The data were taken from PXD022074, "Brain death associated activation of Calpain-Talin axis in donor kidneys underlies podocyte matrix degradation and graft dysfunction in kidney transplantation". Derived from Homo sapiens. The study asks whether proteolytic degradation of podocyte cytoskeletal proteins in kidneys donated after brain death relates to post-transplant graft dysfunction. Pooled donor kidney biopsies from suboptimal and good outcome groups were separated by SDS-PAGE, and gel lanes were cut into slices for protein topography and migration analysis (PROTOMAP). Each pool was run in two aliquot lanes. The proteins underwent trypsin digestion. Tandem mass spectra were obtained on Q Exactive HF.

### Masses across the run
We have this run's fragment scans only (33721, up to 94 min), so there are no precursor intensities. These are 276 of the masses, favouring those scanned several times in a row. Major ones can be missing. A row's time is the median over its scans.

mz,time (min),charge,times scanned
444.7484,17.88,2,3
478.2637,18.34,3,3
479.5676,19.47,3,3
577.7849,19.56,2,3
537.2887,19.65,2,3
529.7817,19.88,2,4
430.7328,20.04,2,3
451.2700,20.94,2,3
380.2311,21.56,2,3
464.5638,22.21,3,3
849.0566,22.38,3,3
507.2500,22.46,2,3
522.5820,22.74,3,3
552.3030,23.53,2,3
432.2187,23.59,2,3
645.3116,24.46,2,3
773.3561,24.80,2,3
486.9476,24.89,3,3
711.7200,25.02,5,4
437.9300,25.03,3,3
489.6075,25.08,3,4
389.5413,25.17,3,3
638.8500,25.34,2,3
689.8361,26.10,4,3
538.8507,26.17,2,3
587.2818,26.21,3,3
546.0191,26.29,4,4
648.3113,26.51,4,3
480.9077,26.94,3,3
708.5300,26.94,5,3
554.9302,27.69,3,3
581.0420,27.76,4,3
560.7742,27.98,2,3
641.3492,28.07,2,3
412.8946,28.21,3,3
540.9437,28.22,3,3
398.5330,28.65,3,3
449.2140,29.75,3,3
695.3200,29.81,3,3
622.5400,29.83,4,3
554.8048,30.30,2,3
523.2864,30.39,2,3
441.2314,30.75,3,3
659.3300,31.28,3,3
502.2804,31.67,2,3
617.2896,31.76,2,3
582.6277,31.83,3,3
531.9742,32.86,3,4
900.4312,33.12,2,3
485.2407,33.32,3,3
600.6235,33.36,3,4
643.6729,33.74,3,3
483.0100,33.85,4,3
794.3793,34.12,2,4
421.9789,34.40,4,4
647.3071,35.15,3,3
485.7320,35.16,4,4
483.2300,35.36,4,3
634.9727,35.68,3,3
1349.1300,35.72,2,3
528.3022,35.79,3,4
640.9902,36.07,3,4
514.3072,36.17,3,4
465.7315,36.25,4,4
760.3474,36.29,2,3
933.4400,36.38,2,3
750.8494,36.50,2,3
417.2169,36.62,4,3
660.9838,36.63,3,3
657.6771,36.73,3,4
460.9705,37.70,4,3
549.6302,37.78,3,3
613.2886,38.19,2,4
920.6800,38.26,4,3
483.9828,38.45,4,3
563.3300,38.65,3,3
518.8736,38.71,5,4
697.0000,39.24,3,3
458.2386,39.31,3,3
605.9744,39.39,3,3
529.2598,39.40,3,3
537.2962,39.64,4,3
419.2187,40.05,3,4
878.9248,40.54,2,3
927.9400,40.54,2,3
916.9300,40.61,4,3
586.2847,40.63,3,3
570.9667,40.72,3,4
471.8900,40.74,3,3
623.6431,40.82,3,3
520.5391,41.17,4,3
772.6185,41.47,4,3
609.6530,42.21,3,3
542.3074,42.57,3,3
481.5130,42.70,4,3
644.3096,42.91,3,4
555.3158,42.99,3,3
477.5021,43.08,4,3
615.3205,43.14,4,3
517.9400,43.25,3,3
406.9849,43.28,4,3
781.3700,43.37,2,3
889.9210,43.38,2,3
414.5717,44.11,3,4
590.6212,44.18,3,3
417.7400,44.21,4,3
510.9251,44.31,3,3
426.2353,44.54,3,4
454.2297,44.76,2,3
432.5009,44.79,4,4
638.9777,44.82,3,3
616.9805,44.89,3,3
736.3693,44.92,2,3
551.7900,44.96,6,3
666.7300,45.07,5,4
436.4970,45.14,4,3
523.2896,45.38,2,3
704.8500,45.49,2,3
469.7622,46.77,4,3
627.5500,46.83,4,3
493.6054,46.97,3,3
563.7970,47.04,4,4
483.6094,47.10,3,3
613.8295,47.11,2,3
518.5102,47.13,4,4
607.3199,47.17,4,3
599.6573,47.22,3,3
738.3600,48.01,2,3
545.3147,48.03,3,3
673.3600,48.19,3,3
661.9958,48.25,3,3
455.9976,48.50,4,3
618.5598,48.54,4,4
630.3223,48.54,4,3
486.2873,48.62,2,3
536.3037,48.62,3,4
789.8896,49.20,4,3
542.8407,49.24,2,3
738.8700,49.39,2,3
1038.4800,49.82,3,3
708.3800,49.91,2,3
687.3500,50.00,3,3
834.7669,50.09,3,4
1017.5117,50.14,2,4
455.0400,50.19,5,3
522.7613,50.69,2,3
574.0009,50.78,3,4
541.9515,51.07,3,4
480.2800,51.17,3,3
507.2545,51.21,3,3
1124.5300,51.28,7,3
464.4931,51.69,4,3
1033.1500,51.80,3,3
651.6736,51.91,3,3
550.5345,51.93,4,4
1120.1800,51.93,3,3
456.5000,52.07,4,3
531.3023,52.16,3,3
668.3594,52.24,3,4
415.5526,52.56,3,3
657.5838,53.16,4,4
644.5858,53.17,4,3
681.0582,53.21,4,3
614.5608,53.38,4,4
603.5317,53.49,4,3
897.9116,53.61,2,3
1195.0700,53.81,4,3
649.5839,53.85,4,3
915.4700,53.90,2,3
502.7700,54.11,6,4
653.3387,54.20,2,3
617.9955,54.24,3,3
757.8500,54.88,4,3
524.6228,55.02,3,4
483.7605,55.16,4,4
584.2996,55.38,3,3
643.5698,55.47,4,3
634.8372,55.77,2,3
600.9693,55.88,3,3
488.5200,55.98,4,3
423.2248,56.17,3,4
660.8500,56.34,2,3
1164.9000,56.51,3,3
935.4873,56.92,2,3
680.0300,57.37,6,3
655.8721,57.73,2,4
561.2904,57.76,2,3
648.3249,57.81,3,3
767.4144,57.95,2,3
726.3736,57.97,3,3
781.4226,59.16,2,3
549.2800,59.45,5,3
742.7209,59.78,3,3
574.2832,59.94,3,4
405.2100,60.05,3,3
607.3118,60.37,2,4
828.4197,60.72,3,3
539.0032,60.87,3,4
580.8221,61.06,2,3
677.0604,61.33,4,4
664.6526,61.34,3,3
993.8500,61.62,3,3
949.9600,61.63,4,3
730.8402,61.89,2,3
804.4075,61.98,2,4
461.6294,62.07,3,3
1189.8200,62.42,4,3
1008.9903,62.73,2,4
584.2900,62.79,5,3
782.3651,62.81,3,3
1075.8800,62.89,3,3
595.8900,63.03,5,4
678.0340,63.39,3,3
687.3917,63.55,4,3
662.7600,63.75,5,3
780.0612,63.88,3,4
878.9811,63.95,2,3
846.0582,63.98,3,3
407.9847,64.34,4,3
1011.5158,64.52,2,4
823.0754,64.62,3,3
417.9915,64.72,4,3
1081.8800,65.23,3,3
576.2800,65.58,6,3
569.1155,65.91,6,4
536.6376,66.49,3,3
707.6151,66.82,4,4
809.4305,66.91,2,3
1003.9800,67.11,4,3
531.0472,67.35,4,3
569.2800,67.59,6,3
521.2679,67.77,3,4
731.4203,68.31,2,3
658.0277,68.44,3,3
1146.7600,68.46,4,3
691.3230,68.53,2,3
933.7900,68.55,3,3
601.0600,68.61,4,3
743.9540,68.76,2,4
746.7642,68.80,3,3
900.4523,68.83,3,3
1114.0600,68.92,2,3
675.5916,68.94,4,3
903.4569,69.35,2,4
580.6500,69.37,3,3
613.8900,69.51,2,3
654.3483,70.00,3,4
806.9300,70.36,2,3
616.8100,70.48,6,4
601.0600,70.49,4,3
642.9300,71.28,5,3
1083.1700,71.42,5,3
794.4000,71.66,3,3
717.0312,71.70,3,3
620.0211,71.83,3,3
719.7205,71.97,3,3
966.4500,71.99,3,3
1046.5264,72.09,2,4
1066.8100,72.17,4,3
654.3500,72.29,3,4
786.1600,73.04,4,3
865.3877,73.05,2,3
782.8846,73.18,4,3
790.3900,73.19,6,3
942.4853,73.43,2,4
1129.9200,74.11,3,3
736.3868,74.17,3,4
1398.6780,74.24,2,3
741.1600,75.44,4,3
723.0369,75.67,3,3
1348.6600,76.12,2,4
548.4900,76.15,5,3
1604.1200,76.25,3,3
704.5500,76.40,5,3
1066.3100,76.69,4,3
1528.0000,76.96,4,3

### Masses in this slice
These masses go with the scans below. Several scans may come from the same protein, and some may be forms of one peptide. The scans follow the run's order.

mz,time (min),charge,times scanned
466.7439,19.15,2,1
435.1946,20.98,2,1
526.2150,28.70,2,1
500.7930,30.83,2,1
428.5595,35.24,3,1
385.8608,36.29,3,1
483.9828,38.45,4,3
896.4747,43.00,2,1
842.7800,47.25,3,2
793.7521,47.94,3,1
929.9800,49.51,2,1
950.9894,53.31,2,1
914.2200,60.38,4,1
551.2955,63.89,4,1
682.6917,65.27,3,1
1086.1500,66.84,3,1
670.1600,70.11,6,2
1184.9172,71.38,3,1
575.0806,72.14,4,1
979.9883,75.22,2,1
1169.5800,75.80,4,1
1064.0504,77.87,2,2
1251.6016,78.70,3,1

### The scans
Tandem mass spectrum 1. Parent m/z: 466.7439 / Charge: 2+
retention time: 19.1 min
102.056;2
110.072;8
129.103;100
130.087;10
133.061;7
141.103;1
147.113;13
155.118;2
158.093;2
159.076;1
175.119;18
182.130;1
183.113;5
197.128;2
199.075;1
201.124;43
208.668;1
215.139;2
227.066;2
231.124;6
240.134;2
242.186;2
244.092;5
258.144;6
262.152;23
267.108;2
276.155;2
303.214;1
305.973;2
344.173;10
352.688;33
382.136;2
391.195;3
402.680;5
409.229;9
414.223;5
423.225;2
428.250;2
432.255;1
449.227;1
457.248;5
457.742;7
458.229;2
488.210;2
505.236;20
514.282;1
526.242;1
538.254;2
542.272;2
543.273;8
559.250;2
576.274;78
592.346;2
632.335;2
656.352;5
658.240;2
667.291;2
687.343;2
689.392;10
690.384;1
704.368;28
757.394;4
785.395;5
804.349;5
Ion assignments:
175.119: y1
262.152: y2
391.195: y3
505.236: y4
576.274: y5
704.368: y6
352.688: y6^2
409.229: y7^2
428.250: b4
158.093: y1-NH3
488.210: y4-NH3
559.250: y5-NH3
687.343: y6-NH3
344.173: y6-NH3^2
201.124: a2
457.742: precursor-H2O^2
458.229: precursor-NH3^2
242.186: internal LK
244.092: internal NE
102.056: immonium E
Leading candidate: DLKANESR
Reliability: secure
Protein: Spectrin alpha chain, non-erythrocytic 1 (SPTAN1, Q13813)

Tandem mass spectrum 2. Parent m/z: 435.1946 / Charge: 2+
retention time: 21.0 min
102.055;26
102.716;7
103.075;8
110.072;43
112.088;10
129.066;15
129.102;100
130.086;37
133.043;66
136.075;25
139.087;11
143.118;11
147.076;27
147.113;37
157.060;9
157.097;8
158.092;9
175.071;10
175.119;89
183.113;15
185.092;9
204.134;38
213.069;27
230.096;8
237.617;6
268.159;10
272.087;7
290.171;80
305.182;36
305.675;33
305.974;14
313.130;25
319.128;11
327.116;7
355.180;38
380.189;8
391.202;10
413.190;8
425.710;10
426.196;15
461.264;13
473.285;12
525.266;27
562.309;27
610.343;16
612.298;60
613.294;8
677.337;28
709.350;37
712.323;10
Ion assignments:
147.113: y1
204.134: y2
305.182: y3
525.266: y5
612.298: y6
709.350: y7
355.180: y7^2
129.102: y1-H2O
130.086: y1-NH3
327.116: b3-H2O
133.043: a1
230.096: a2
136.075: immonium Y
Leading candidate: C[Carbamidomethyl]PSGYTGK
Reliability: secure
Protein: Low-density lipoprotein receptor-related protein 2 (LRP2, P98164)

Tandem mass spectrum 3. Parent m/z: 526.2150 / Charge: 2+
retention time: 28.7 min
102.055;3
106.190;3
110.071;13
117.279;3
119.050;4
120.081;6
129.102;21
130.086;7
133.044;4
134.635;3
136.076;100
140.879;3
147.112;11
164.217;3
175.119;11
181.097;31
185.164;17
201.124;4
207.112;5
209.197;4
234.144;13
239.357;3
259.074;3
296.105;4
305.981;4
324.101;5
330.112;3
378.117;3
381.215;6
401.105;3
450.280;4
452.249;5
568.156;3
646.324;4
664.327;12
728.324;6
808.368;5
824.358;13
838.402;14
Ion assignments:
147.112: y1
234.144: y2
381.215: y3
452.249: y4
728.324: y6
324.101: b2
129.102: y1-H2O
130.086: y1-NH3
664.327: y6-CH4SO
824.358: y7-CH4SO
296.105: a2
102.055: immonium E
120.081: immonium F
133.044: immonium C(cam)
136.076: immonium Y
Leading candidate: YC[Carbamidomethyl]EM[Oxidation]AFSK
Reliability: secure
Protein: Low-density lipoprotein receptor-related protein 2 (LRP2, P98164)

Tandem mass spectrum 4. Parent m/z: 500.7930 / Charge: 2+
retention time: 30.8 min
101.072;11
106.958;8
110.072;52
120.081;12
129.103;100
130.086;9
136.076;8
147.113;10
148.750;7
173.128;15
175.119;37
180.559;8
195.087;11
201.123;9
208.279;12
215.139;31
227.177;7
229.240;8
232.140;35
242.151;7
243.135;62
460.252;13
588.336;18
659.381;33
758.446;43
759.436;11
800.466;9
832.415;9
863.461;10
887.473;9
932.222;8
Ion assignments:
175.119: y1
232.140: y2
460.252: y4
588.336: y5
659.381: y6
758.446: y7
243.135: b2
215.139: a2
Leading candidate: IEVAKLDGR
Reliability: secure
Protein: Low-density lipoprotein receptor-related protein 2 (LRP2, P98164)

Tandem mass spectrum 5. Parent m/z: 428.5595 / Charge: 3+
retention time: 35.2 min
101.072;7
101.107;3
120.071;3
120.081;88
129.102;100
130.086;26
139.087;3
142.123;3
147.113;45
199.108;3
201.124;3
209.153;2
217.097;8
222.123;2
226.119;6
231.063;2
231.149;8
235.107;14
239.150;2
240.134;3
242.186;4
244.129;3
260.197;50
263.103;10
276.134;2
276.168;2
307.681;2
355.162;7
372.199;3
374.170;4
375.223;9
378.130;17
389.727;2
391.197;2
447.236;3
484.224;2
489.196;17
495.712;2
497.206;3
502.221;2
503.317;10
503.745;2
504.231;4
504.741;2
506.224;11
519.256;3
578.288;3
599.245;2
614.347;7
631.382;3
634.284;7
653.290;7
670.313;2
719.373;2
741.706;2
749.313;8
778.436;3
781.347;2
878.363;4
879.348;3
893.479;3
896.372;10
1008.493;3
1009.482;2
Ion assignments:
147.113: y1
260.197: y2
375.223: y3
503.317: y4
631.382: y5
778.436: y6
389.727: y6^2
893.479: y7
447.236: y7^2
1008.493: y8
578.288: y9^2
276.168: b2
391.197: b3
506.224: b4
653.290: b5
781.347: b6
129.102: y1-H2O
130.086: y1-NH3
242.186: y2-H2O
614.347: y5-NH3
307.681: y5-NH3^2
374.170: b3-NH3
489.196: b4-NH3
503.745: b8-H2O^2
504.231: b8-NH3^2
101.107: a1
231.063: internal DD
235.107: internal FD-CO
244.129: internal KD
263.103: internal FD
276.134: internal FQ
378.130: internal FDD
519.256: internal DFQK
101.072: immonium Q
120.081: immonium F
Leading candidate: KFDDFQKDLK
Reliability: secure
Protein: Spectrin alpha chain, non-erythrocytic 1 (SPTAN1, Q13813)

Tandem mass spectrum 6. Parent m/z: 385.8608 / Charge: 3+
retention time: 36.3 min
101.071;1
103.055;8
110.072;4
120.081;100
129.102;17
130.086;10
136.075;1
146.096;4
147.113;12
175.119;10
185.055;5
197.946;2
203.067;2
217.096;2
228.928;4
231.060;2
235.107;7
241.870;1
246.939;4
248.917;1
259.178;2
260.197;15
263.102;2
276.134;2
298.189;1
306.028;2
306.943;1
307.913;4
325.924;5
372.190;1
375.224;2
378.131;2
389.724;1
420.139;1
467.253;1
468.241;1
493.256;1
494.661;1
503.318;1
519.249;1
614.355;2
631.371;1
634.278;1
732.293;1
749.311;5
Against scan 5, this peptide measures about 128.10 Da lighter. The peaks in common include that scan's y1, y2, y3, y4, y5 and y6^2. Shifted by that mass: scan 5's b3 to 263.102 (b2 here), b4 to 378.131 (b3 here).
Ion assignments:
147.113: y1
260.197: y2
375.224: y3
503.318: y4
631.371: y5
389.724: y6^2
263.102: b2
378.131: b3
129.102: y1-H2O
130.086: y1-NH3
614.355: y5-NH3
235.107: a2
203.067: internal DD-CO
231.060: internal DD
276.134: internal FQ
372.190: internal QKD
101.071: immonium Q
120.081: immonium F
Leading candidate: FDDFQKDLK
Reliability: secure
Protein: Spectrin alpha chain, non-erythrocytic 1 (SPTAN1, Q13813)

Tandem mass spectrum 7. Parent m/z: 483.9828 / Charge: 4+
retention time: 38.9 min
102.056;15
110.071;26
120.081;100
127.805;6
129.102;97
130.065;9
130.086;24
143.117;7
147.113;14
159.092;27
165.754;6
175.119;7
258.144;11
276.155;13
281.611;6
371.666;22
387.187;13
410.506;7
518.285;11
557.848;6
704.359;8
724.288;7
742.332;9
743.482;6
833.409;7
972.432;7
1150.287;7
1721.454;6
Ion assignments:
147.113: y1
276.155: y2
518.285: y4
704.359: y5
833.409: y6
742.332: b6
371.666: b6^2
972.432: b8
129.102: y1-H2O
130.086: y1-NH3
258.144: y2-H2O
387.187: y3-H2O
102.056: immonium E
110.071: immonium H
120.081: immonium F
159.092: immonium W
Leading candidate: FHRDADETKEWIEEK
Reliability: secure
Protein: Spectrin alpha chain, non-erythrocytic 1 (SPTAN1, Q13813)

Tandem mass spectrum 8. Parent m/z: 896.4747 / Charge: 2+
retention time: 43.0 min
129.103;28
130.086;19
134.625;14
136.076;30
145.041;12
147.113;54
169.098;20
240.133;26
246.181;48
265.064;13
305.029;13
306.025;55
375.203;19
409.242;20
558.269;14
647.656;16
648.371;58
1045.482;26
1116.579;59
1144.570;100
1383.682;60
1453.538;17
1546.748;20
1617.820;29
Ion assignments:
147.113: y1
246.181: y2
409.242: y3
648.371: y6
1144.570: b10
1383.682: b13
1546.748: b14
129.103: y1-H2O
130.086: y1-NH3
1116.579: a10
169.098: internal PA
240.133: internal PAA
136.076: immonium Y
Leading candidate: VEVNDRQGFVPAAYVK
Reliability: probable
Protein: Spectrin alpha chain, non-erythrocytic 1 (SPTAN1, Q13813)

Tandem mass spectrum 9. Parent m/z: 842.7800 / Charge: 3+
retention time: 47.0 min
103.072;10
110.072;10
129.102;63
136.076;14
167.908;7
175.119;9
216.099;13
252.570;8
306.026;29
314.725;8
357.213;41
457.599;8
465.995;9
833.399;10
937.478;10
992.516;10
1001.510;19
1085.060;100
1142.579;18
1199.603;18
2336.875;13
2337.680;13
Ion assignments:
175.119: y1
1085.060: y20^2
1142.579: y21^2
357.213: b3
992.516: y18-NH3^2
216.099: internal QS
Leading candidate: KLDPAQSASRENLLEEQGSIALR selected as M+1
Reliability: outside chance
Alternatives: KLDPAQSASREN[Deamidated]LLEEQGSIALR, outside chance
The extra dalton could be deamidation or an isotope peak.
Protein: Spectrin alpha chain, non-erythrocytic 1 (SPTAN1, Q13813), if the peptide is right

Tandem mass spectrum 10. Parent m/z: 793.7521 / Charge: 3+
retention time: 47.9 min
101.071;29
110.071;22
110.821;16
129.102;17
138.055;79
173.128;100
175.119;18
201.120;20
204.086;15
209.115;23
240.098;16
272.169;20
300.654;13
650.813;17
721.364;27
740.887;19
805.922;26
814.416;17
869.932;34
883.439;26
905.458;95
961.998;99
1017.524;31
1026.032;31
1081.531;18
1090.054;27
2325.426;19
Ion assignments:
175.119: y1
883.439: y8
740.887: y13^2
869.932: y15^2
905.458: y16^2
961.998: y17^2
1026.032: y18^2
1090.054: y19^2
201.120: b2
721.364: y6-H2O
1017.524: y18-NH3^2
1081.531: y19-NH3^2
173.128: a2
101.071: immonium Q
110.071: immonium H
Leading candidate: SLQQLAEERSQLLGSAHEVQR
Reliability: probable
Protein: Spectrin alpha chain, non-erythrocytic 1 (SPTAN1, Q13813)

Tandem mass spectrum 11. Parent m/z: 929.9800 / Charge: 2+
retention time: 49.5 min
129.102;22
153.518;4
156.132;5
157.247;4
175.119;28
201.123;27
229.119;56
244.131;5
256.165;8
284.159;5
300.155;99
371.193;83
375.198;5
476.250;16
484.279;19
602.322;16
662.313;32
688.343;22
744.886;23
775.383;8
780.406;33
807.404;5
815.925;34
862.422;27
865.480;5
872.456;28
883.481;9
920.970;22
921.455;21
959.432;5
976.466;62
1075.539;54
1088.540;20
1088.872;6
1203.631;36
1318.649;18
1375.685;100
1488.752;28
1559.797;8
Ion assignments:
175.119: y1
375.198: y3
476.250: y4
662.313: y6
775.383: y7
862.422: y8
976.466: y9
1075.539: y10
1203.631: y11
602.322: y11^2
1318.649: y12
1375.685: y13
688.343: y13^2
1488.752: y14
744.886: y14^2
1559.797: y15
780.406: y15^2
815.925: y16^2
872.456: y17^2
229.119: b2
300.155: b3
371.193: b4
484.279: b5
883.481: b9
959.432: y9-NH3
807.404: y16-NH3^2
865.480: b9-H2O
201.123: a2
920.970: precursor-H2O^2
921.455: precursor-NH3^2
244.131: internal DK
256.165: internal LAA
Leading candidate: DLAALGDKVNSLGETAER
Reliability: secure
Protein: Spectrin alpha chain, non-erythrocytic 1 (SPTAN1, Q13813)

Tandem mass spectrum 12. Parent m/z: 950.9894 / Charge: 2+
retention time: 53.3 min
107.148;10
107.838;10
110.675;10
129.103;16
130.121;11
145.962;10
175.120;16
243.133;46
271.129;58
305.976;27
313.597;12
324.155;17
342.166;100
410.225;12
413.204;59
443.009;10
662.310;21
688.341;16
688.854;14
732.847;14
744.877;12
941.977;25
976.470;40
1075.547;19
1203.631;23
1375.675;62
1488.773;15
Relative to scan 11, the neutral mass is about 42.02 Da heavier. The peaks in common include that scan's y6, y9, y10, y11, y13, y13^2, y14 and y14^2. Moved by the same mass: that scan's b3 to 342.166, b4 to 413.204.
Ion assignments:
175.120: y1
662.310: y6
976.470: y9
1075.547: y10
1203.631: y11
1375.675: y13
688.341: y13^2
1488.773: y14
744.877: y14^2
271.129: b2
342.166: b3
413.204: b4
324.155: b3-H2O
243.133: a2
941.977: precursor-H2O^2
Leading candidate: [Acetyl]-DLAALGDKVNSLGETAER
Reliability: favoured
Protein: Spectrin alpha chain, non-erythrocytic 1 (SPTAN1, Q13813), if the peptide is right

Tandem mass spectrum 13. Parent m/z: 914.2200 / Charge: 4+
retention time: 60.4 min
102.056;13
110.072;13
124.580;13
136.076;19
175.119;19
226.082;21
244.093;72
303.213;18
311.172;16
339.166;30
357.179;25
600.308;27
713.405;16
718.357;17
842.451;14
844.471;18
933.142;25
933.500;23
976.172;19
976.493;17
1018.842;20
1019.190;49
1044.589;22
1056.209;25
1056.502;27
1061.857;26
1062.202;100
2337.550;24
Ion assignments:
175.119: y1
303.213: y2
844.471: y7
1044.589: y9
933.142: y24^3
1018.842: y26^3
1061.857: y27^3
244.093: b2
976.493: b17^2
226.082: b2-H2O
339.166: b3-H2O
102.056: a1
110.072: immonium H
136.076: immonium Y
Leading candidate: ENLLEEQGSIALRQEQIDNQYHSLLELGEKR selected as M+1
Reliability: favoured
Alternatives: ENLLEEQGSIALRQEQIDN[Deamidated]QYHSLLELGEKR, outside chance
The extra dalton could be deamidation or an isotope peak.
Protein: a variant or close relative of Spectrin alpha chain, non-erythrocytic 1 (SPTAN1, Q13813), if the peptide is right

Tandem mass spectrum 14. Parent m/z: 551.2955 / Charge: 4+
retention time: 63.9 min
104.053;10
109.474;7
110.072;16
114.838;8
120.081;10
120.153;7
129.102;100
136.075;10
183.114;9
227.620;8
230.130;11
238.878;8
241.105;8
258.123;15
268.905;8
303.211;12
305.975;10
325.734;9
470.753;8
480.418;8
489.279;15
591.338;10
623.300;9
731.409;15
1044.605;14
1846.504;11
Ion assignments:
303.211: y2
489.279: y4
731.409: y6
1044.605: y9
591.338: y10^2
623.300: b10^2
104.053: immonium M
110.072: immonium H
136.075: immonium Y
Leading candidate: MKQVEELYHSLLELGEKR
Reliability: probable
Protein: Spectrin alpha chain, non-erythrocytic 1 (SPTAN1, Q13813)

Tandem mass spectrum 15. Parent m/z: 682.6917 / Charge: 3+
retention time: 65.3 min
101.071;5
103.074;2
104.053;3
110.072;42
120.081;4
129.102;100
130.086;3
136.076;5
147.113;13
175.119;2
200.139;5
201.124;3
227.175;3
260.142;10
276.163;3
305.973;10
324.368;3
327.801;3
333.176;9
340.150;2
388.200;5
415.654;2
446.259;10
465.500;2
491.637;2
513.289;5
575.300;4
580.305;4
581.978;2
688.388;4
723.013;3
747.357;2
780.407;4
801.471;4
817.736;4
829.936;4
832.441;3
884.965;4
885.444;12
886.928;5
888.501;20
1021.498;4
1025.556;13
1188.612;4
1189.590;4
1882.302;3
Against scan 14, the neutral mass is about 156.10 Da lighter. Shifted by that mass, divided by the ion's charge: that scan's y2 to 147.113 (y1 here), y4 to 333.176 (y3 here), y6 to 575.300 (y5 here), y9 to 888.501 (y8 here), y10^2 to 513.289 (y9^2 here).
Ion assignments:
147.113: y1
333.176: y3
446.259: y4
575.300: y5
688.388: y6
801.471: y7
888.501: y8
1025.556: y9
513.289: y9^2
1188.612: y10
780.407: y13^2
829.936: y14^2
260.142: b2
388.200: b3
1021.498: b8
129.102: y1-H2O
130.086: y1-NH3
884.965: y15-H2O^2
885.444: y15-NH3^2
201.124: internal SL
227.175: internal LL
101.071: immonium Q
104.053: immonium M
110.072: immonium H
136.076: immonium Y
Leading candidate: MKQVEELYHSLLELGEK
Reliability: secure
Protein: Spectrin alpha chain, non-erythrocytic 1 (SPTAN1, Q13813)

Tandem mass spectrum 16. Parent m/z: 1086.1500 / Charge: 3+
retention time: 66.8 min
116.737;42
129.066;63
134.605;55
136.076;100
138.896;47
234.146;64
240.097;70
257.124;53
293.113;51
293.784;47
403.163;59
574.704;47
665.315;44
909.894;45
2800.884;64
Ion assignments:
234.146: y2
665.315: y5
909.894: y14^2
257.124: b2
240.097: b2-NH3
403.163: b3-NH3
293.113: internal YE
136.076: immonium Y
Leading candidate: QQYEQC[Carbamidomethyl]MDLQLFYRDTEQVDNWMSK selected as M+1
Reliability: uncertain
Protein: Spectrin alpha chain, non-erythrocytic 1 (SPTAN1, Q13813), if the peptide is right

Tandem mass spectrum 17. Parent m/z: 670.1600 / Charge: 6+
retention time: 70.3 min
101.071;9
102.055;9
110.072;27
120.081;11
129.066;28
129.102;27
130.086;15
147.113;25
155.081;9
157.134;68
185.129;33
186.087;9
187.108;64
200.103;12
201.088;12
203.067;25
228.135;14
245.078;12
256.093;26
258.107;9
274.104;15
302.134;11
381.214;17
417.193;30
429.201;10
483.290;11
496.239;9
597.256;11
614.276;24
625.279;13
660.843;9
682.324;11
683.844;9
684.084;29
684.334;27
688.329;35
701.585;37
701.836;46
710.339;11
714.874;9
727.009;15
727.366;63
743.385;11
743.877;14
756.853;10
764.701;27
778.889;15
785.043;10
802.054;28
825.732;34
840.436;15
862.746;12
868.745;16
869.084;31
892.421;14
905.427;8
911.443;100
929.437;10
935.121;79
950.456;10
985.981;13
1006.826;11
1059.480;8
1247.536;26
Ion assignments:
147.113: y1
381.214: y3
496.239: y4
625.279: y5
417.193: y7^2
1247.536: y11
688.329: y12^2
756.853: y13^2
802.054: y20^3
825.732: y21^3
868.745: y22^3
892.421: y23^3
911.443: y24^3
935.121: y25^3
185.129: b2
483.290: b5
727.366: b7
840.436: b8
129.102: y1-H2O
130.086: y1-NH3
710.339: b7-NH3
157.134: a2
129.066: internal AG
186.087: internal NA
200.103: internal AGA
201.088: internal AE
203.067: internal SD
228.135: internal IN
245.078: internal DE
256.093: internal ASD-H2O
258.107: internal QE
274.104: internal ASD
302.134: internal SDV
101.071: immonium Q
102.055: immonium E
110.072: immonium H
120.081: immonium F
869.084: y22^3 M+1
Leading candidate: ALINADELASDVAGAEALLDRHQEHKGEIDAHEDSFK selected as M+1
Reliability: favoured
Alternatives: ALINADELASDVAGAEALLDRHQ[Deamidated]EHKGEIDAHEDSFK, outside chance
The extra dalton could be deamidation or an isotope peak.
Protein: Spectrin alpha chain, non-erythrocytic 1 (SPTAN1, Q13813)

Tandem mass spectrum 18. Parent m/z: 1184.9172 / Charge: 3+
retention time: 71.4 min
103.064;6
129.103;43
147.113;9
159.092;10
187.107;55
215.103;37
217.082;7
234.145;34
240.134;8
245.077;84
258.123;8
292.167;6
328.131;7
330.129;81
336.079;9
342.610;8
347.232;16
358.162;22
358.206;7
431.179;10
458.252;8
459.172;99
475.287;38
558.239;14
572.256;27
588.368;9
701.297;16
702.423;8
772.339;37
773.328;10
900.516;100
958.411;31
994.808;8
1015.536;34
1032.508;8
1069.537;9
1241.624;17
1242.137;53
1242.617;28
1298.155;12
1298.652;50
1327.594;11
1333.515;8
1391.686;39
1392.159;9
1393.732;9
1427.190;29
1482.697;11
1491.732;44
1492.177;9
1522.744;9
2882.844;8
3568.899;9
Ion assignments:
147.113: y1
234.145: y2
347.232: y3
475.287: y4
588.368: y5
702.423: y6
900.516: y8
1015.536: y9
1393.732: y12
1069.537: y19^2
1241.624: y22^2
1298.155: y23^2
215.103: b2
330.129: b3
459.172: b4
572.256: b5
701.297: b6
772.339: b7
958.411: b8
129.103: y1-H2O
187.107: a2
431.179: a4
217.082: internal SE
245.077: internal DE
258.123: internal AW
292.167: internal YK
358.162: internal DEI
159.092: immonium W
Leading candidate: DVDEIEAWISEKLQTASDESYKDPTNIQLSK
Reliability: secure
Protein: a variant or close relative of Spectrin alpha chain, non-erythrocytic 1 (SPTAN1, Q13813)

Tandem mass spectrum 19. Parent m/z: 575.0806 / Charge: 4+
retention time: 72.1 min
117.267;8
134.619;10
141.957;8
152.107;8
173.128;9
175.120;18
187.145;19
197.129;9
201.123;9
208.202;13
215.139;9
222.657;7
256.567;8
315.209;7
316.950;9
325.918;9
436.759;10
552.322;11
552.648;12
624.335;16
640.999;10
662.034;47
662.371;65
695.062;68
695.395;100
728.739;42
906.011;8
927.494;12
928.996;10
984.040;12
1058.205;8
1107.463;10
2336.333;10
Ion assignments:
175.120: y1
222.657: y3^2
436.759: y6^2
552.322: y13^3
624.335: y15^3
662.034: y16^3
695.062: y17^3
728.739: y18^3
215.139: b2
927.494: b16^2
984.040: b17^2
197.129: b2-H2O
187.145: a2
173.128: internal TV-CO
201.123: internal TV
662.371: y16^3 M+1
695.395: y17^3 M+1
Leading candidate: LTVLSEERAALLELWELRR
Reliability: secure
Protein: Spectrin alpha chain, non-erythrocytic 1 (SPTAN1, Q13813)

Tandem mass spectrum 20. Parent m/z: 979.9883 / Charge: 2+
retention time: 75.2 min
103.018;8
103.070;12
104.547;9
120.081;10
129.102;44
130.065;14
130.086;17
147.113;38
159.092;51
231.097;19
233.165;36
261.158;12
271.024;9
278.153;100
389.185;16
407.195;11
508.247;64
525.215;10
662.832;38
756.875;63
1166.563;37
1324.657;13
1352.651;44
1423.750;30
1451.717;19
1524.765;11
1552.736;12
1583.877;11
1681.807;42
Ion assignments:
147.113: y1
278.153: y2
407.195: y3
508.247: y4
756.875: y12^2
261.158: b2
1166.563: b10
1352.651: b11
1451.717: b12
1681.807: b14
129.102: y1-H2O
130.086: y1-NH3
389.185: y3-H2O
233.165: a2
1324.657: a11
231.097: internal TE
120.081: immonium F
159.092: immonium W
Leading candidate: FLADFRDLTSWVTEMK
Reliability: secure
Protein: Spectrin alpha chain, non-erythrocytic 1 (SPTAN1, Q13813)

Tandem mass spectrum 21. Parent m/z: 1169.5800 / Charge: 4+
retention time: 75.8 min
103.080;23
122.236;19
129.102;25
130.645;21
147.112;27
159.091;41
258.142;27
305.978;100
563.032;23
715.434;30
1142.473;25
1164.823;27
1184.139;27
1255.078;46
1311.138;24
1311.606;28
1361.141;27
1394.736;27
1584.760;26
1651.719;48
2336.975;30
Ion assignments:
147.112: y1
715.434: y6
1394.736: y12
1651.719: b13
1255.078: b20^2
1311.606: b21^2
1361.141: b22^2
129.102: y1-H2O
258.142: y2-NH3
1164.823: precursor-H2O^4
159.091: immonium W
Leading candidate: LVQYLREC[Carbamidomethyl]EDVMDWIN[Deamidated]DKEAIVTSEELGQDLEHVEVLQK selected as M+1
Reliability: uncertain
Alternatives: LVQYLREC[Carbamidomethyl]EDVMDWINDKEAIVTSEELGQDLEHVEVLQK selected as M+2, outside chance
The extra dalton could be deamidation or an isotope peak.
Protein: Spectrin alpha chain, non-erythrocytic 1 (SPTAN1, Q13813), if the peptide is right

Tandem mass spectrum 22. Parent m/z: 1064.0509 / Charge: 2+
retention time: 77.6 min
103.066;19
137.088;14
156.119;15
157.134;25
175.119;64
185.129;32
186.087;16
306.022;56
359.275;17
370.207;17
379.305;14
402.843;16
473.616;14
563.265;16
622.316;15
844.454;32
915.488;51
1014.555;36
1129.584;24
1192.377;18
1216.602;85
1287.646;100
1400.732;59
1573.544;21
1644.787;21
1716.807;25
Ion assignments:
175.119: y1
844.454: y8
915.488: y9
1014.555: y10
1129.584: y11
1216.602: y12
1287.646: y13
1400.732: y14
1644.787: y16
185.129: b2
157.134: a2
186.087: internal NA
Leading candidate: ALINADELASDVAGAEALLDR
Reliability: secure
Protein: Spectrin alpha chain, non-erythrocytic 1 (SPTAN1, Q13813)

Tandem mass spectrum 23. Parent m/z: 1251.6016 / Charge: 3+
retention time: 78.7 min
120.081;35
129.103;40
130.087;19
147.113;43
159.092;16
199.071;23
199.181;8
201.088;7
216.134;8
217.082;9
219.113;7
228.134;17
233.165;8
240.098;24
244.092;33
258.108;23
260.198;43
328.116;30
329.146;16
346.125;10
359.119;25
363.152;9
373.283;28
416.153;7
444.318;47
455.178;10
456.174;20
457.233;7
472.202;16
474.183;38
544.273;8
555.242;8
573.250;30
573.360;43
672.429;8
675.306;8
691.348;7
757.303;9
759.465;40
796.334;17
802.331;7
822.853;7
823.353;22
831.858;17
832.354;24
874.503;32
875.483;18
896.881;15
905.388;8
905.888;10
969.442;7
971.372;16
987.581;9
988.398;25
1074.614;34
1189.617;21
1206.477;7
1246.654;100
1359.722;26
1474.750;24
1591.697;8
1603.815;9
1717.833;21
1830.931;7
Ion assignments:
147.113: y1
260.198: y2
373.283: y3
444.318: y4
573.360: y5
672.429: y6
759.465: y7
874.503: y8
987.581: y9
1074.614: y10
1189.617: y11
1246.654: y12
1359.722: y13
1474.750: y14
1603.815: y15
1717.833: y16
1830.931: y17
217.082: b2
346.125: b3
474.183: b4
573.250: b5
802.331: b7
988.398: b8
1206.477: b10
1591.697: b13
796.334: b13^2
831.858: b14^2
905.388: b15^2
129.103: y1-H2O
130.087: y1-NH3
199.071: b2-H2O
328.116: b3-H2O
456.174: b4-H2O
555.242: b5-H2O
971.372: b8-NH3
822.853: b14-H2O^2
823.353: b14-NH3^2
896.881: b15-NH3^2
201.088: internal EA
216.134: internal SK
219.113: internal AF
228.134: internal QV
240.098: internal EQ-H2O
244.092: internal NE
258.108: internal EQ
329.146: internal VDN
359.119: internal NED
472.202: internal EQVD
120.081: immonium F
159.092: immonium W
832.354: b14^2 M+1
905.888: b15^2 M+1
Leading candidate: DTEQVDNWMSKQEAFLLNEDLGDSLDSVEALLK
Reliability: secure
Protein: Spectrin alpha chain, non-erythrocytic 1 (SPTAN1, Q13813)

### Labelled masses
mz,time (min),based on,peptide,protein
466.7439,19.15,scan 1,DLKANESR,SPTAN1
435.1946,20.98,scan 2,C[Carbamidomethyl]PSGYTGK,LRP2
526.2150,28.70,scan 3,YC[Carbamidomethyl]EM[Oxidation]AFSK,LRP2
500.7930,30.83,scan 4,IEVAKLDGR,LRP2
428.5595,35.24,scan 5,KFDDFQKDLK,SPTAN1
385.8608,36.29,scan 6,FDDFQKDLK,SPTAN1
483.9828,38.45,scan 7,FHRDADETKEWIEEK,SPTAN1
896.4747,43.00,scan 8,VEVNDRQGFVPAAYVK,SPTAN1
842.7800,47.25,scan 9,KLDPAQSASRENLLEEQGSIALR selected as M+1 (only a guess),"SPTAN1, if the peptide is right"
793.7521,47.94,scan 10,SLQQLAEERSQLLGSAHEVQR,SPTAN1
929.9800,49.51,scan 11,DLAALGDKVNSLGETAER,SPTAN1
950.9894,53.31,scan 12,[Acetyl]-DLAALGDKVNSLGETAER (uncertain),"SPTAN1, if the peptide is right"
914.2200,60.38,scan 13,ENLLEEQGSIALRQEQIDNQYHSLLELGEKR selected as M+1 (uncertain),"a variant or close relative of SPTAN1, if the peptide is right"
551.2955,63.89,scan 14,MKQVEELYHSLLELGEKR,SPTAN1
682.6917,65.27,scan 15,MKQVEELYHSLLELGEK,SPTAN1
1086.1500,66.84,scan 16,QQYEQC[Carbamidomethyl]MDLQLFYRDTEQVDNWMSK selected as M+1 (uncertain),"SPTAN1, if the peptide is right"
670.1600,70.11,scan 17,ALINADELASDVAGAEALLDRHQEHKGEIDAHEDSFK selected as M+1 (uncertain),SPTAN1
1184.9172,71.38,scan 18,DVDEIEAWISEKLQTASDESYKDPTNIQLSK,a variant or close relative of SPTAN1
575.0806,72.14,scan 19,LTVLSEERAALLELWELRR,SPTAN1
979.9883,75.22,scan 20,FLADFRDLTSWVTEMK,SPTAN1
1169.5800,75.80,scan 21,LVQYLREC[Carbamidomethyl]EDVMDWIN[Deamidated]DKEAIVTSEELGQDLEHVEVLQK selected as M+1 (only a guess),"SPTAN1, if the peptide is right"
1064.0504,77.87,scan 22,ALINADELASDVAGAEALLDR,SPTAN1
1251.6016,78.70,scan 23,DTEQVDNWMSKQEAFLLNEDLGDSLDSVEALLK,SPTAN1

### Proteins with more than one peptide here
- Scans 1, 5, 6, 7, 8, 10, 11, 14, 15, 17, 18, 19, 20, 22 and 23: 15 peptides of Spectrin alpha chain, non-erythrocytic 1 (SPTAN1, Q13813) or of its close relatives. Scans 9, 12, 13, 16 and 21 may belong here too.
- Scans 2, 3 and 4: 3 peptides of Low-density lipoprotein receptor-related protein 2 (LRP2, P98164). These scans cover residues 4166-4174 and 4401-4416 of its 4655 residues.